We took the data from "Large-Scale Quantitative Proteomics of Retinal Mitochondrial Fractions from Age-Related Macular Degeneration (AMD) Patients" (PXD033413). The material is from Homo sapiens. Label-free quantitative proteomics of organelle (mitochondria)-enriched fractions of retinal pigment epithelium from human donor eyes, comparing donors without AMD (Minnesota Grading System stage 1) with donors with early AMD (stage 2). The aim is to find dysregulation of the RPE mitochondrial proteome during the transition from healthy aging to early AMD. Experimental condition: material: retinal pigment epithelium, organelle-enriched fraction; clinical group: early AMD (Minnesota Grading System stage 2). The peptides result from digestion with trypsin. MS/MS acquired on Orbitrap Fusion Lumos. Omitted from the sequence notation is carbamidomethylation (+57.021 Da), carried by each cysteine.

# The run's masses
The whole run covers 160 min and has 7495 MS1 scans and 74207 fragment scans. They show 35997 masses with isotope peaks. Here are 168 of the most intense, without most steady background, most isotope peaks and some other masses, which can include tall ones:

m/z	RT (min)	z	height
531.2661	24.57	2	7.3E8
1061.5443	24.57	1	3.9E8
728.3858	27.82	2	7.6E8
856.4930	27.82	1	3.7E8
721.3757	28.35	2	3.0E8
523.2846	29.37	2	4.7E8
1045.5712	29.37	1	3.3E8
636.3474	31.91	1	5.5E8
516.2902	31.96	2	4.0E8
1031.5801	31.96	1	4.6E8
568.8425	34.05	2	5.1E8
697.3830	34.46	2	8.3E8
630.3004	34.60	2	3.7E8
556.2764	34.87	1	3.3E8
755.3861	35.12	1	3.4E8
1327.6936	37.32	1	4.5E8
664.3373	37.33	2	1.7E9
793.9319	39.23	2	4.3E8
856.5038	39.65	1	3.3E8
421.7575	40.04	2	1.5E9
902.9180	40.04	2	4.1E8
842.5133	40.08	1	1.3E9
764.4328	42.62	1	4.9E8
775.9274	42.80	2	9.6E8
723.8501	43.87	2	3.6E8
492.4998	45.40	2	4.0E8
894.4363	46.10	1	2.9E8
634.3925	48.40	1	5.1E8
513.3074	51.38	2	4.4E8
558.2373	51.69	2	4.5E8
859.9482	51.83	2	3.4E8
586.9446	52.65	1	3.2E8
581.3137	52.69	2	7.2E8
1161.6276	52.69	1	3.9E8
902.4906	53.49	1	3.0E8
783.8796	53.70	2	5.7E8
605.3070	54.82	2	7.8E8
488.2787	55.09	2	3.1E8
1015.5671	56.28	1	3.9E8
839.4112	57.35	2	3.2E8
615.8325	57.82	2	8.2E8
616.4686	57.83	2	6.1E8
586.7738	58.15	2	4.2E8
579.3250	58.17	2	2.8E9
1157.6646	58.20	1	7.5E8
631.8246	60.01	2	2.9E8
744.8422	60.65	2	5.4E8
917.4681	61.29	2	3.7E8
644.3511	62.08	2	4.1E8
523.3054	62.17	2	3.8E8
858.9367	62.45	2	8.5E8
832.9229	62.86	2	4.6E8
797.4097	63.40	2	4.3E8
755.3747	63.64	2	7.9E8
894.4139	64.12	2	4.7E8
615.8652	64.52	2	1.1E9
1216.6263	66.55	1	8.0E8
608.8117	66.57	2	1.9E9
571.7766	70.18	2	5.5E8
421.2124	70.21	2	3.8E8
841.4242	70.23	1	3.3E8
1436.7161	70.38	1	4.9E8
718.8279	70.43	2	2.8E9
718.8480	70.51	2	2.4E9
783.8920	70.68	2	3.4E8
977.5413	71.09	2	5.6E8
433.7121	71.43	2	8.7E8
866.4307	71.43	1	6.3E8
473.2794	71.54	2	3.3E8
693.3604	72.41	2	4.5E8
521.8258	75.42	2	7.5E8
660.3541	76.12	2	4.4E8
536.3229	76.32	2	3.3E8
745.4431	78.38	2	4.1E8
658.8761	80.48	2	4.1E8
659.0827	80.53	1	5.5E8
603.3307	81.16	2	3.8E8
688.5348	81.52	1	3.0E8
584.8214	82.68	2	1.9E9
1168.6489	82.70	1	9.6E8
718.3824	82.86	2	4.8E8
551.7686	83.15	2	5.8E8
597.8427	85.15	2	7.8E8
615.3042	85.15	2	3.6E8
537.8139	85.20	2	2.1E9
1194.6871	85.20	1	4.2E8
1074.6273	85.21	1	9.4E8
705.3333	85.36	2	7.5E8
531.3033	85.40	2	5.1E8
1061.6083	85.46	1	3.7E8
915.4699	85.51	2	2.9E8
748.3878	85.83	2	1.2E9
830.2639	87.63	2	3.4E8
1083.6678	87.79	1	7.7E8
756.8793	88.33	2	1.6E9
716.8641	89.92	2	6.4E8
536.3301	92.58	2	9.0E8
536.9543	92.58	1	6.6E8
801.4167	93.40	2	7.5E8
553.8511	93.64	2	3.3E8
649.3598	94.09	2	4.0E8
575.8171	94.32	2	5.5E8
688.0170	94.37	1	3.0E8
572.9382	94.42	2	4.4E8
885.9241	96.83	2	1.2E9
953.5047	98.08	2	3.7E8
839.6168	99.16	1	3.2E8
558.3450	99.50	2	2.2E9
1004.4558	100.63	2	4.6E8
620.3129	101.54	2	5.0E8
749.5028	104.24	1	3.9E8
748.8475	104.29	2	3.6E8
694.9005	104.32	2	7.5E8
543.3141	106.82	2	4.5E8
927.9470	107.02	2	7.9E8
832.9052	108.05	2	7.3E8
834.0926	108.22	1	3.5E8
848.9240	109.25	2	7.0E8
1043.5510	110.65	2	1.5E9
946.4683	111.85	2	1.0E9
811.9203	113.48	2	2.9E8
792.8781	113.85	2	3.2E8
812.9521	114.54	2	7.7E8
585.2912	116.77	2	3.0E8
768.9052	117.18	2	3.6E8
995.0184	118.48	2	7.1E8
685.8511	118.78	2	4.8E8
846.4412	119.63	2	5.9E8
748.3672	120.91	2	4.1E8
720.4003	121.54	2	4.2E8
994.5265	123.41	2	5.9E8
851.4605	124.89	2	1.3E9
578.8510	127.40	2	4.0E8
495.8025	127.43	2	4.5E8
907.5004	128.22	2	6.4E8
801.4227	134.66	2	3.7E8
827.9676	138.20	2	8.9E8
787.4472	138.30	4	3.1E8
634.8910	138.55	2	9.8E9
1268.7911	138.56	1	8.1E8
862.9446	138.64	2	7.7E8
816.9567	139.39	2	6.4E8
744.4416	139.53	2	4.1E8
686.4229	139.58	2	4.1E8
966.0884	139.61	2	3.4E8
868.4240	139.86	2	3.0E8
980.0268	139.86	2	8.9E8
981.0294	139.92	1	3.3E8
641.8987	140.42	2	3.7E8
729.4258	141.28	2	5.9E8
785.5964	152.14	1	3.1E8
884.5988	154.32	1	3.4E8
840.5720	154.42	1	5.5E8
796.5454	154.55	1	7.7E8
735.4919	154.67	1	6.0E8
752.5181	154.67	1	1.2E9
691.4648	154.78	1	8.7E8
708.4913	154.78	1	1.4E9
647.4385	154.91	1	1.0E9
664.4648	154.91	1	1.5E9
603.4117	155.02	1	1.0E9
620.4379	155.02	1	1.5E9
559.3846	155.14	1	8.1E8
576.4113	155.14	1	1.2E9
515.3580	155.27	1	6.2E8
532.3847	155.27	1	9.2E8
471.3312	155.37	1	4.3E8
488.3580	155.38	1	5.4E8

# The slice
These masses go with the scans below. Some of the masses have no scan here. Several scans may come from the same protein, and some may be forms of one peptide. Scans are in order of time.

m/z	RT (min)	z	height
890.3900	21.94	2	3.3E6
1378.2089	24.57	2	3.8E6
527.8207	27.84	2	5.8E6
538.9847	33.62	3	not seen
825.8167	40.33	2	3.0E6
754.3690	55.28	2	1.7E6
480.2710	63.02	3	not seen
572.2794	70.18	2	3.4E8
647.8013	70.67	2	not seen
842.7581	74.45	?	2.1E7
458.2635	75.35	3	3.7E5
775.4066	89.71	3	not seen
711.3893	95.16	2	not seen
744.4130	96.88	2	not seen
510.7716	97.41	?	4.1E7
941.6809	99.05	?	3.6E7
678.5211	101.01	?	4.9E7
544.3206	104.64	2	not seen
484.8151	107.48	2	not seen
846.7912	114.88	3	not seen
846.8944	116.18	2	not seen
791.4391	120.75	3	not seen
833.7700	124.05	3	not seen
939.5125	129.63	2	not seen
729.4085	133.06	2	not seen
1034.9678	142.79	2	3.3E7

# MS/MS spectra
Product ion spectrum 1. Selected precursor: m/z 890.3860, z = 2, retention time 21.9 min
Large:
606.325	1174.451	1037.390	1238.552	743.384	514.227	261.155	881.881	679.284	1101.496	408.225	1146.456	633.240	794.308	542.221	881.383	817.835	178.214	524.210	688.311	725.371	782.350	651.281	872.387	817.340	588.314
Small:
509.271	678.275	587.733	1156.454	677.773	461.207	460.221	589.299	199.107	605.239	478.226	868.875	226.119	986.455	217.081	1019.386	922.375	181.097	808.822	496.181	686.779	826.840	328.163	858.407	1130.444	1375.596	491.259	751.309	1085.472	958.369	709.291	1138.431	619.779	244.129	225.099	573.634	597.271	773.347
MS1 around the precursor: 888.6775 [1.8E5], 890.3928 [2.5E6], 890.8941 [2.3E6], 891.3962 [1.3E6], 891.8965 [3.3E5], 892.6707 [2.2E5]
Call: TDTSHHDQDHPTFNK - very strong, 99%
Peak assignments: 261.155 y2; 408.225 y3; 509.271 y4; 606.325 y5; 743.384 y6; 858.407 y7; 1101.496 y9; 1238.552 y10; 619.779 y10++; 688.311 y11++; 782.350 y13++; 217.081 b2; 542.221 b5; 679.284 b6; 794.308 b7; 922.375 b8; 1037.390 b9; 1174.451 b10; 587.733 b10++; 686.779 b12++; 817.340 b14++; 244.129 y2-NH3; 491.259 y4-H2O; 588.314 y5-H2O; 589.299 y5-NH3; 725.371 y6-H2O; 773.347 y13-H2O++; 524.210 b5-H2O; 1019.386 b9-H2O; 677.773 b12-H2O++; 678.275 b12-NH3++; 751.309 b13-H2O++; 808.822 b14-NH3++; 514.227 a5; 651.281 a6; 1146.456 a10; 881.383 parent-H2O++; 881.881 parent-NH3++; 181.097 internal PT-H2O; 199.107 internal PT; 225.099 internal SH; 460.221 internal PTFN; 496.181 internal HDQD; 817.835 b14++ isotope

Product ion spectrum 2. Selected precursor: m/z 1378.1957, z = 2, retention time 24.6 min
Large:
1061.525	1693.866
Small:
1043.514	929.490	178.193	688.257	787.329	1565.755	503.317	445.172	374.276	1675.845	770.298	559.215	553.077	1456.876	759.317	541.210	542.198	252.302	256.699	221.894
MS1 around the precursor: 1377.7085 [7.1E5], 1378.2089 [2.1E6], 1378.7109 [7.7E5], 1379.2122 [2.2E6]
Call: not identified

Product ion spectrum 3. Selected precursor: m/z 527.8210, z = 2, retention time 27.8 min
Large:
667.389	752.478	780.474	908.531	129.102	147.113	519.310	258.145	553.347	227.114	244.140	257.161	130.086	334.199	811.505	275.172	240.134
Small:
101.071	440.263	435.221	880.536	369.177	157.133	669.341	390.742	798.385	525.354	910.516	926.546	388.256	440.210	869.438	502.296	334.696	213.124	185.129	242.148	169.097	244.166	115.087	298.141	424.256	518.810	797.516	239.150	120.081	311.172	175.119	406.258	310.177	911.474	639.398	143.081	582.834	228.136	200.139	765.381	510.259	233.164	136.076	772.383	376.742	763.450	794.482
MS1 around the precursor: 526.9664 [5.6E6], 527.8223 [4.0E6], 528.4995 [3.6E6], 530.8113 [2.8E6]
Call: SRPVINIQK - very strong, 99%
Peak assignments: 147.113 y1; 275.172 y2; 388.256 y3; 502.296 y4; 811.505 y7; 406.258 y7++; 244.140 b2; 440.263 b4; 553.347 b5; 667.389 b6; 334.199 b6++; 780.474 b7; 390.742 b7++; 908.531 b8; 129.102 y1-H2O; 130.086 y1-NH3; 257.161 y2-H2O; 258.145 y2-NH3; 794.482 y7-NH3; 227.114 b2-NH3; 763.450 b7-NH3; 525.354 a5; 639.398 a6; 752.478 a7; 880.536 a8; 519.310 parent-NH3++; 200.139 internal IN-CO; 228.136 internal IN; 242.148 internal IQ; 424.256 internal PVIN; 101.071 imm Q

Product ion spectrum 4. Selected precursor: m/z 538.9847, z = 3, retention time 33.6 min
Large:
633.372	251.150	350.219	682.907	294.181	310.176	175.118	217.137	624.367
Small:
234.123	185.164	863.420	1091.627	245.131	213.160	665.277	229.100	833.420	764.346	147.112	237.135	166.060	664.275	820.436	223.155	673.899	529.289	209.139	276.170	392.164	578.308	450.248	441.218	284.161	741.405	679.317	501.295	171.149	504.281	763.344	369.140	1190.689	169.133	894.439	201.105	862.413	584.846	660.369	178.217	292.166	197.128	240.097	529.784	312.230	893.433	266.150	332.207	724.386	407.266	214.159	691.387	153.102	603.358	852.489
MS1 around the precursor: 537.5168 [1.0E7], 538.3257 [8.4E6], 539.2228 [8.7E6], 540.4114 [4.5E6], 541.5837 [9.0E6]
Call: LHVPSVIKPTRPDR - strong, 90%
Peak assignments: 175.118 y1; 741.405 y6; 584.846 y10++; 682.907 y12++; 501.295 y13+++; 251.150 b2; 350.219 b3; 633.372 b6; 724.386 y6-NH3; 624.367 y11-H2O++; 673.899 y12-H2O++; 332.207 b3-H2O; 223.155 a2; 169.133 internal VP-CO; 185.164 internal VI-CO; 197.128 internal VP; 209.139 internal HV-CO; 213.160 internal VI; 237.135 internal HV; 266.150 internal VPS-H2O; 284.161 internal VPS

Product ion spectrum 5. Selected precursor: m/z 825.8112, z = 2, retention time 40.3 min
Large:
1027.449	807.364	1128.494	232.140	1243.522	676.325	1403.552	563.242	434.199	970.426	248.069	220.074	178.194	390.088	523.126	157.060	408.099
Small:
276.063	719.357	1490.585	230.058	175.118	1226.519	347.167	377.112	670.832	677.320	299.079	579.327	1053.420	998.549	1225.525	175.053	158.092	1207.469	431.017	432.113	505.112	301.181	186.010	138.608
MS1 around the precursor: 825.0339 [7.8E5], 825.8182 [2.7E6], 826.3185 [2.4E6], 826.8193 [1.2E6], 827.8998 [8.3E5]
Call: CSCDTGYMLESDGR - very strong, 99%
Peak assignments: 175.118 y1; 232.140 y2; 347.167 y3; 434.199 y4; 563.242 y5; 676.325 y6; 807.364 y7; 970.426 y8; 1027.449 y9; 1128.494 y10; 1243.522 y11; 1403.552 y12; 1490.585 y13; 248.069 b2; 408.099 b3; 523.126 b4; 158.092 y1-NH3; 230.058 b2-H2O; 390.088 b3-H2O; 505.112 b4-H2O; 220.074 a2; 276.063 internal CD; 377.112 internal CDT

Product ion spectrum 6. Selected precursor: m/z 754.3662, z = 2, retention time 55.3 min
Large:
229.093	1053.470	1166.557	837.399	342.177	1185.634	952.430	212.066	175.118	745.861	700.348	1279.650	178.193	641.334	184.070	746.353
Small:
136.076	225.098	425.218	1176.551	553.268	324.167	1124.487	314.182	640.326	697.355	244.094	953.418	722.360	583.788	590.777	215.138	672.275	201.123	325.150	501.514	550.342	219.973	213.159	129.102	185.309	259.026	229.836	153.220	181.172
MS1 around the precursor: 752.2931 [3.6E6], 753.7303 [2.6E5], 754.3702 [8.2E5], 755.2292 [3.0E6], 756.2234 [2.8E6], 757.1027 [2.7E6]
Call: NNILTDHFQYSR - very strong, 99%
Peak assignments: 175.118 y1; 425.218 y3; 553.268 y4; 700.348 y5; 837.399 y6; 952.430 y7; 1053.470 y8; 1166.557 y9; 583.788 y9++; 1279.650 y10; 640.326 y10++; 697.355 y11++; 229.093 b2; 342.177 b3; 212.066 b2-NH3; 324.167 b3-H2O; 325.150 b3-NH3; 314.182 a3; 745.861 parent-NH3++; 215.138 internal LT; 136.076 imm Y

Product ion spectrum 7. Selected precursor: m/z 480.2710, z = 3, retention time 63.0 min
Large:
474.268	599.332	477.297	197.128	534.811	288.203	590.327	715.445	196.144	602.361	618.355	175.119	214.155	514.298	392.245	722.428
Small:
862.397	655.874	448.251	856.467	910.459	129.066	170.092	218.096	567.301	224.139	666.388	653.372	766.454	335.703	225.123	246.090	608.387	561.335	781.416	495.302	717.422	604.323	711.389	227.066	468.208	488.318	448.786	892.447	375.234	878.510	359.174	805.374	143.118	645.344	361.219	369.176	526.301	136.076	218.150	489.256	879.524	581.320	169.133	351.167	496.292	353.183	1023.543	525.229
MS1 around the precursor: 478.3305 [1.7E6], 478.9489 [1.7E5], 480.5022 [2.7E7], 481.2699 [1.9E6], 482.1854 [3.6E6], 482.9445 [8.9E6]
Call: QIEDGLLRPELR - very strong, 99%
Peak assignments: 175.119 y1; 288.203 y2; 514.298 y4; 335.703 y5++; 392.245 y6++; 448.786 y7++; 477.297 y8++; 534.811 y9++; 599.332 y10++; 655.874 y11++; 496.292 y4-H2O; 653.372 y5-NH3; 766.454 y6-NH3; 526.301 y9-NH3++; 590.327 y10-H2O++; 224.139 b2-H2O; 225.123 b2-NH3; 353.183 b3-H2O; 468.208 b4-H2O; 525.229 b5-H2O; 567.301 b10-H2O++; 214.155 a2; 474.268 parent-H2O+++
Probable co-eluting peptide: NMINIISR/2 at m/z 480.77, with 246.090 b2; 359.174 b3; 375.234 y3; 488.318 y4; 602.361 y5; 715.445 y6

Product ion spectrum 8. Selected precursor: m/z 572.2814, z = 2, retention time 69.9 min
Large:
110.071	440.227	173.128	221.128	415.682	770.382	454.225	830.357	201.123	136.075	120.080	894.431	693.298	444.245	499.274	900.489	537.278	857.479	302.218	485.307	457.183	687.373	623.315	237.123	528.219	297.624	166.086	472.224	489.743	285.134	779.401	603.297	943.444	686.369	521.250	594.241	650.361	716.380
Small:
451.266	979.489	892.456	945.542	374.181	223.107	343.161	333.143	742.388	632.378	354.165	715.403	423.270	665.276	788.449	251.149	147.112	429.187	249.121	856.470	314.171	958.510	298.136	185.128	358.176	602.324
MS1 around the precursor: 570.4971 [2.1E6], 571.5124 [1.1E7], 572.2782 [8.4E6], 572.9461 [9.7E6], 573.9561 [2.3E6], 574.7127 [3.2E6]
Call: SLLHGDFHAF - very strong, 99%
Peak assignments: 166.086 y1; 237.123 y2; 374.181 y3; 521.250 y4; 693.298 y6; 830.357 y7; 415.682 y7++; 943.444 y8; 472.224 y8++; 201.123 b2; 451.266 b4; 623.315 b6; 770.382 b7; 454.225 b8++; 489.743 b9++; 173.128 a2; 423.270 a4; 742.388 a7; 251.149 internal LH; 285.134 internal FH; 457.183 internal HGDF; 110.071 imm H; 120.080 imm F

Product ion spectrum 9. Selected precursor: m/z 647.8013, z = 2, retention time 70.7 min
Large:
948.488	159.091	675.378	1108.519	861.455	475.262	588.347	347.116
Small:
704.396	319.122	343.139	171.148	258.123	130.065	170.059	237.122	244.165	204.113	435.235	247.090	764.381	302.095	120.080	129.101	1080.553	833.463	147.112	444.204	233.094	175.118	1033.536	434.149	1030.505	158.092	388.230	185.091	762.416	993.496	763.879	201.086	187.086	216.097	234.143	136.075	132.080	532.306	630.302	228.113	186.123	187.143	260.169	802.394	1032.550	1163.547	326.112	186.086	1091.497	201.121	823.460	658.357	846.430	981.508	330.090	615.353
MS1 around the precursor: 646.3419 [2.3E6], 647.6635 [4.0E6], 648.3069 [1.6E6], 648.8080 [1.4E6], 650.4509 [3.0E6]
Call: WCSWSLSQAR(me) - very weak, 30%; alternatively none of these - moderate, 70%
Peak assignments: 260.169 y2; 388.230 y3; 475.262 y4; 588.347 y5; 675.378 y6; 861.455 y7; 948.488 y8; 1108.519 y9; 347.116 b2; 434.149 b3; 658.357 y6-NH3; 1091.497 y9-NH3; 319.122 a2; 201.121 internal SL; 216.097 internal SQ; 159.091 imm W

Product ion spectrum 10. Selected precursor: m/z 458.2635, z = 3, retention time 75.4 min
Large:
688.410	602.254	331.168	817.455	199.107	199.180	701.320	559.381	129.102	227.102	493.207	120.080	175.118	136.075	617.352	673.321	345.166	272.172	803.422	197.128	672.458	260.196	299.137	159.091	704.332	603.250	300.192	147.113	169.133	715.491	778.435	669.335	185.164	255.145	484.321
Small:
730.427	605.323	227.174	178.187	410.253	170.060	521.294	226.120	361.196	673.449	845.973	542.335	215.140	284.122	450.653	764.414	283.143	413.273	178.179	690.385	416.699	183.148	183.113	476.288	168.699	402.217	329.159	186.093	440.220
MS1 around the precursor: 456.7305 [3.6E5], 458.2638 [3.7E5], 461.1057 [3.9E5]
Call: ERDSNVLSVIIK - strong, 90%
Peak assignments: 147.113 y1; 260.196 y2; 559.381 y5; 672.458 y6; 602.254 b5; 701.320 b6; 129.102 y1-H2O; 605.323 b11-NH3++; 673.321 a6

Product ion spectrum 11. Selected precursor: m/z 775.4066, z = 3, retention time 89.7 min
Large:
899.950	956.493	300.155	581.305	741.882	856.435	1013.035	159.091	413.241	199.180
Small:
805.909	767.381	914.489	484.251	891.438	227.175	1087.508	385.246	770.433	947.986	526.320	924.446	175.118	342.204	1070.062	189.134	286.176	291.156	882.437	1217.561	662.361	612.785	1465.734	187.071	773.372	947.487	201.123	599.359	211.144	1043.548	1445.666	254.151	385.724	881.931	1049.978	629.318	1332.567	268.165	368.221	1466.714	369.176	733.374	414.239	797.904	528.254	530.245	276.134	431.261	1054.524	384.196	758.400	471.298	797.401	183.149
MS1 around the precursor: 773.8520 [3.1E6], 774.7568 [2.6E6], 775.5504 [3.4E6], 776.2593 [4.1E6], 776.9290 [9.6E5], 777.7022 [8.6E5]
Call: ADLLLSTQPGREEGSPLELE(me)R - moderate, 65%; alternatively ADLLLSTQPGREEGSPLELER(me) - very weak, 25%; alternatively none of these - very weak, 10%
Positional isomers that this scan does not fully resolve.
Peak assignments (best match): 175.118 y1; 431.261 y3; 770.433 y6; 385.724 y6++; 914.489 y8; 1043.548 y9; 741.882 y13++; 805.909 y14++; 856.435 y15++; 899.950 y16++; 956.493 y17++; 1013.035 y18++; 187.071 b2; 300.155 b3; 413.241 b4; 526.320 b5; 947.487 b18++; 414.239 y3-NH3; 1465.734 y13-NH3; 733.374 y13-NH3++; 797.401 y14-NH3++; 891.438 y16-NH3++; 947.986 y17-NH3++; 385.246 a4; 183.149 internal PL-CO; 199.180 internal LL-CO; 201.123 internal LS; 211.144 internal PL; 227.175 internal LL; 342.204 internal DLL; 797.904 y14-NH3++ isotope

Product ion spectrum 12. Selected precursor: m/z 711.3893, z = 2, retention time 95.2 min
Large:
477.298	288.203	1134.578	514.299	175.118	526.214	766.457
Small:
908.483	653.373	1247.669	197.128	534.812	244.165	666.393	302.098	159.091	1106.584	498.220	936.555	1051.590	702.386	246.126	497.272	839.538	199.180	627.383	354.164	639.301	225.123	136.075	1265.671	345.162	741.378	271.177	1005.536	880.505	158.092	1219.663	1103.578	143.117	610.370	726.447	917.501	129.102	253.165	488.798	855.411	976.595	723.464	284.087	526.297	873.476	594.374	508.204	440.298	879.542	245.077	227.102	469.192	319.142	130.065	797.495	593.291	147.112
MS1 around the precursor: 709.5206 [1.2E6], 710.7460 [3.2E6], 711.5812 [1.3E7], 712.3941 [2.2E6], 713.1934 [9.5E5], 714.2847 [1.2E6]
Relative to scan 7, this peptide measures about 17.03 Da lighter. Recurring here: scan 7's y1, y2, y4, y8++ and y9++.
Call: (pyro)-QIEDGLLRPELR - very strong, 99%
Peak assignments: 175.118 y1; 288.203 y2; 514.299 y4; 477.298 y8++; 534.812 y9++; 225.123 b2; 354.164 b3; 469.192 b4; 526.214 b5; 639.301 b6; 908.483 b8; 1005.536 b9; 1134.578 b10; 1247.669 b11; 158.092 y1-NH3; 271.177 y2-NH3; 497.272 y4-NH3; 653.373 y5-NH3; 766.457 y6-NH3; 879.542 y7-NH3; 936.555 y8-NH3; 1051.590 y9-NH3; 526.297 y9-NH3++; 508.204 b5-H2O; 197.128 a2; 498.220 a5; 1106.584 a10; 1219.663 a11; 702.386 parent-H2O++; 227.102 internal PE; 245.077 internal ED; 284.087 internal EDG-H2O; 302.098 internal EDG; 440.298 internal GLLR

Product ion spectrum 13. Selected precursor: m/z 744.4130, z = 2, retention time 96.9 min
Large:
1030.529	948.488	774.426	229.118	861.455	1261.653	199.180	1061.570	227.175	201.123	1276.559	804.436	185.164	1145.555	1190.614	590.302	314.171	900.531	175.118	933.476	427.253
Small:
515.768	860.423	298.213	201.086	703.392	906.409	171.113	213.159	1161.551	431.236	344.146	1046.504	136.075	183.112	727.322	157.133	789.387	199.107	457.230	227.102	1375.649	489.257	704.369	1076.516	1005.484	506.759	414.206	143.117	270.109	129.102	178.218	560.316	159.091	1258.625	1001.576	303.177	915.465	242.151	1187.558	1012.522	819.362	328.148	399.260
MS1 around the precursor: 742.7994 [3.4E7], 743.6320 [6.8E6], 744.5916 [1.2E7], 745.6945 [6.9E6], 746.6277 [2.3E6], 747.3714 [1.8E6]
Call: not identified

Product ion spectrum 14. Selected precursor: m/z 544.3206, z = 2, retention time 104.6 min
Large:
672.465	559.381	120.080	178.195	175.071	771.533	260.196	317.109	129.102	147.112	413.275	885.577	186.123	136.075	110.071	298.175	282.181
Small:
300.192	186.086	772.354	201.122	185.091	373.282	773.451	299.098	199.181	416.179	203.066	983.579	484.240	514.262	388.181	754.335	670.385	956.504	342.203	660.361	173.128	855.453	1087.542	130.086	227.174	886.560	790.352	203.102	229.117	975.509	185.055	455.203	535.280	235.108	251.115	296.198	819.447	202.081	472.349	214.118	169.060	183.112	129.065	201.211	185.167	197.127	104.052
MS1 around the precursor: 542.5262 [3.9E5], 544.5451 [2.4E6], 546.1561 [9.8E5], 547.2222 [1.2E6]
Compared with scan 10, this peptide measures about 285.14 Da lighter. The peaks in common include that scan's y1, y2, y5 and y6. Moved by the same mass: scan 10's b5 to 317.109 (b3 here), b6 to 416.179 (b4 here).
Call: DSNVLSVIIK - very strong, 99%
Peak assignments: 147.112 y1; 260.196 y2; 373.282 y3; 472.349 y4; 559.381 y5; 672.465 y6; 771.533 y7; 885.577 y8; 203.066 b2; 317.109 b3; 416.179 b4; 129.102 y1-H2O; 130.086 y1-NH3; 185.055 b2-H2O; 299.098 b3-H2O; 175.071 a2; 388.181 a4; 173.128 internal LS-CO; 183.112 internal LS-H2O; 186.123 internal NV-CO; 199.181 internal II-CO; 201.122 internal LS; 202.081 internal SN; 214.118 internal NV; 227.174 internal II; 282.181 internal VLS-H2O; 300.192 internal VLS; 413.275 internal LSVI

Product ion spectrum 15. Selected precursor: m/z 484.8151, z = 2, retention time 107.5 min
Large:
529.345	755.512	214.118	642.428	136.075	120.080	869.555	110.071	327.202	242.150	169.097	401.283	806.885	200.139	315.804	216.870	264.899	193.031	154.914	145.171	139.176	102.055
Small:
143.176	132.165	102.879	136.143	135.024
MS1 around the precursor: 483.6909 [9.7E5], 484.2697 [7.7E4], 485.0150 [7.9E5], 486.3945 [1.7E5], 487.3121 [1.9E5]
Call: VNLLQIVR(me) - strong, 85%; alternatively none of these - very weak, 15%
Peak assignments: 401.283 y3; 529.345 y4; 642.428 y5; 755.512 y6; 869.555 y7; 214.118 b2; 327.202 b3; 242.150 internal LQ

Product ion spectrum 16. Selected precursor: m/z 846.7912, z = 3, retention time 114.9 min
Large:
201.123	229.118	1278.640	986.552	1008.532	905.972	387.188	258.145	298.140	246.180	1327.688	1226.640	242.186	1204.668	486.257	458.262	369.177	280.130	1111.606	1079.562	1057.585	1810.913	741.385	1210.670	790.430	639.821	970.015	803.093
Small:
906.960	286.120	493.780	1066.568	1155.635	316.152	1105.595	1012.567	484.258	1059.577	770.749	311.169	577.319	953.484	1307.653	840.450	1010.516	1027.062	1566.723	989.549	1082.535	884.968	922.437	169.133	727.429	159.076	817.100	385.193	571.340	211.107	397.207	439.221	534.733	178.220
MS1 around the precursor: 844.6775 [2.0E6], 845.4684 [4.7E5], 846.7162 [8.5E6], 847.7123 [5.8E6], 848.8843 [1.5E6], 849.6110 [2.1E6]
Call: VSEVESRAIRADLTHLLSPQMGK selected as M+1 - weak, 45%; alternatively none of these - weak, 55%
Peak assignments: 1111.606 y10; 840.450 y15++; 316.152 b3; 486.257 b9++; 989.549 b18++; 298.140 b3-H2O; 397.207 b4-H2O; 385.193 b7-H2O++

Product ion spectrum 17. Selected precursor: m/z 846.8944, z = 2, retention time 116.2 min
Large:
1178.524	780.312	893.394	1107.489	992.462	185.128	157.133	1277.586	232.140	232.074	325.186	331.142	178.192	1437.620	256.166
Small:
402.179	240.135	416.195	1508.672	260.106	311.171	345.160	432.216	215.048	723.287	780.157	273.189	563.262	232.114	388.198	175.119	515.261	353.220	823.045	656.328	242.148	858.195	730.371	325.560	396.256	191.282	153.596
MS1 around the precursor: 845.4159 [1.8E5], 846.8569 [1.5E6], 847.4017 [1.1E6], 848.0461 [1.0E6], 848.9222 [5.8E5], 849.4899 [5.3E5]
Call: ALACVADVLGCMAEGR - very strong, 99%
Peak assignments: 175.119 y1; 232.140 y2; 432.216 y4; 563.262 y5; 723.287 y6; 780.312 y7; 893.394 y8; 992.462 y9; 1107.489 y10; 1178.524 y11; 1277.586 y12; 1437.620 y13; 1508.672 y14; 185.128 b2; 256.166 b3; 416.195 b4; 515.261 b5; 157.133 a2; 388.198 a4; 232.074 internal AC; 260.106 internal CV; 331.142 internal ACV; 345.160 internal LAC; 402.179 internal ACVA

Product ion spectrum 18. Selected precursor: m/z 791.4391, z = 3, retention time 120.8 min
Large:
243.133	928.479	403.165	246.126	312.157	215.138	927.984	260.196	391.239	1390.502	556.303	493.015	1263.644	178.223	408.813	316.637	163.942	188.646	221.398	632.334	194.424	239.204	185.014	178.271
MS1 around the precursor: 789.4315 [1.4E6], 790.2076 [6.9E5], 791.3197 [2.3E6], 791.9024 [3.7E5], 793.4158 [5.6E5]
Call: not identified

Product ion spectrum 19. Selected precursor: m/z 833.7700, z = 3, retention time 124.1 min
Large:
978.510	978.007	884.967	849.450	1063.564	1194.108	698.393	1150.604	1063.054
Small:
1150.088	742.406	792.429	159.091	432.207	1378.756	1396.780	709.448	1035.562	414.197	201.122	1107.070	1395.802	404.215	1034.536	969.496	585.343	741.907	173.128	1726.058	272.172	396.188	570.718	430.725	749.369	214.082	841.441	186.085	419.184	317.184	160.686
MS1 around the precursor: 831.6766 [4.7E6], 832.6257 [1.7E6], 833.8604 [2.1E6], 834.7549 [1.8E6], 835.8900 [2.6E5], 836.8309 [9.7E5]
Call: LSSSGIWANTSPEAELFPALRPR - very strong, 99%
Peak assignments: 272.172 y2; 709.448 y6; 585.343 y10++; 698.393 y12++; 741.907 y13++; 792.429 y14++; 849.450 y15++; 884.967 y16++; 978.007 y17++; 1034.536 y18++; 1063.054 y19++; 1150.088 y21++; 201.122 b2; 432.207 b5; 1378.756 y12-NH3; 969.496 y17-NH3++; 414.197 b5-H2O; 173.128 a2; 404.215 a5; 186.085 internal AN; 159.091 imm W; 742.406 y13++ isotope; 978.510 y17++ isotope; 1063.564 y19++ isotope

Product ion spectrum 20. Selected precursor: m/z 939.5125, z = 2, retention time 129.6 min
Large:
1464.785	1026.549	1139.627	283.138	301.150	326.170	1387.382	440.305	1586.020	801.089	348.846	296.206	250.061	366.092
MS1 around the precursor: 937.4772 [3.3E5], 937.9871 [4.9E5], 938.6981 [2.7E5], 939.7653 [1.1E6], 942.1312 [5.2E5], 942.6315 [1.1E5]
Call: unknown

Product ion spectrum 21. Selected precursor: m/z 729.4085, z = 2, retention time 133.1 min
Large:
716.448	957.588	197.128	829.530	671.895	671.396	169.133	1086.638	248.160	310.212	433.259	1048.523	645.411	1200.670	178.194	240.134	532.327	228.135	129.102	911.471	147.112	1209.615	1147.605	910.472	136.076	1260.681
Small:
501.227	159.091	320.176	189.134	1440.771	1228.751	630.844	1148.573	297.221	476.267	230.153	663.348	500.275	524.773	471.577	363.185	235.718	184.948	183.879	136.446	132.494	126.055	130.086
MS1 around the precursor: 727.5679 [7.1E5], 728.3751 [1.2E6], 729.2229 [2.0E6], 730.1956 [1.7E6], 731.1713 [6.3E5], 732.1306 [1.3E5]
Call: GSLNEQIALVLMR(me) - strong, 90%
Peak assignments: 189.134 y1; 320.176 y2; 433.259 y3; 532.327 y4; 645.411 y5; 716.448 y6; 829.530 y7; 957.588 y8; 1086.638 y9; 1200.670 y10; 501.227 b5; 240.134 b3-H2O; 230.153 a3; 228.135 internal LN

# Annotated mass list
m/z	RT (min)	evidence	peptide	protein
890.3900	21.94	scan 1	TDTSHHDQDHPTFNK	SERPINA1
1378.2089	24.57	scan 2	unassigned	-
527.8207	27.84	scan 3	SRPVINIQK	ITGA6
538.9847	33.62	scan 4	LHVPSVIKPTRPDR	SLC4A5
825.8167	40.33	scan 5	CSCDTGYMLESDGR	LRP2
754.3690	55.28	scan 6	NNILTDHFQYSR	SLC35E1
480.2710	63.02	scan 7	QIEDGLLRPELR	SLC4A5
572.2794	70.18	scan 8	SLLHGDFHAF	SLC3A2
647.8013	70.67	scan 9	WCSWSLSQAR(me) (only a guess)	SLC3A2, if the peptide is right
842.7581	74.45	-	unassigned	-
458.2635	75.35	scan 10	ERDSNVLSVIIK	MTIF2
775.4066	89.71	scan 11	ADLLLSTQPGREEGSPLELE(me)R (site uncertain)	SLC3A2
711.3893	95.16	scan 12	(pyro)-QIEDGLLRPELR	SLC4A5
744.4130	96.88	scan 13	unassigned	-
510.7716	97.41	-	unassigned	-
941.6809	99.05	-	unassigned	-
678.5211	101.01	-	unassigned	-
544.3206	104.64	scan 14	DSNVLSVIIK	MTIF2
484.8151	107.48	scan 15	VNLLQIVR(me)	NDUFB1
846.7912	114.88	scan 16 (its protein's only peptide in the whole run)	VSEVESRAIRADLTHLLSPQMGK selected as M+1 (only a guess)	XPO4, if the peptide is right (rests on one peptide)
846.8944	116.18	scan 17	ALACVADVLGCMAEGR	FCSK
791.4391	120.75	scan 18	unassigned	-
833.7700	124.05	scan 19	LSSSGIWANTSPEAELFPALRPR	TRIM26
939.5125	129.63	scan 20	unassigned	-
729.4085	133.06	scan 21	GSLNEQIALVLMR(me)	ACBD5
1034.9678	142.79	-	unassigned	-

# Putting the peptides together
- Scans 4, 7 and 12: 2 peptides of Electrogenic sodium bicarbonate cotransporter 4 (SLC4A5, Q9BY07). These scans cover residues 194-205 and 804-817 of its 1137 residues.
- Scans 8 and 11: 2 peptides of Amino acid transporter heavy chain SLC3A2 (SLC3A2, P08195). These scans cover residues 535-544 and 593-613 of its 630 residues. Scan 9 may belong here too.
- Scans 10 and 14: 2 peptides of Translation initiation factor IF-2, mitochondrial (MTIF2, P46199). These scans cover residues 510-521 of its 727 residues.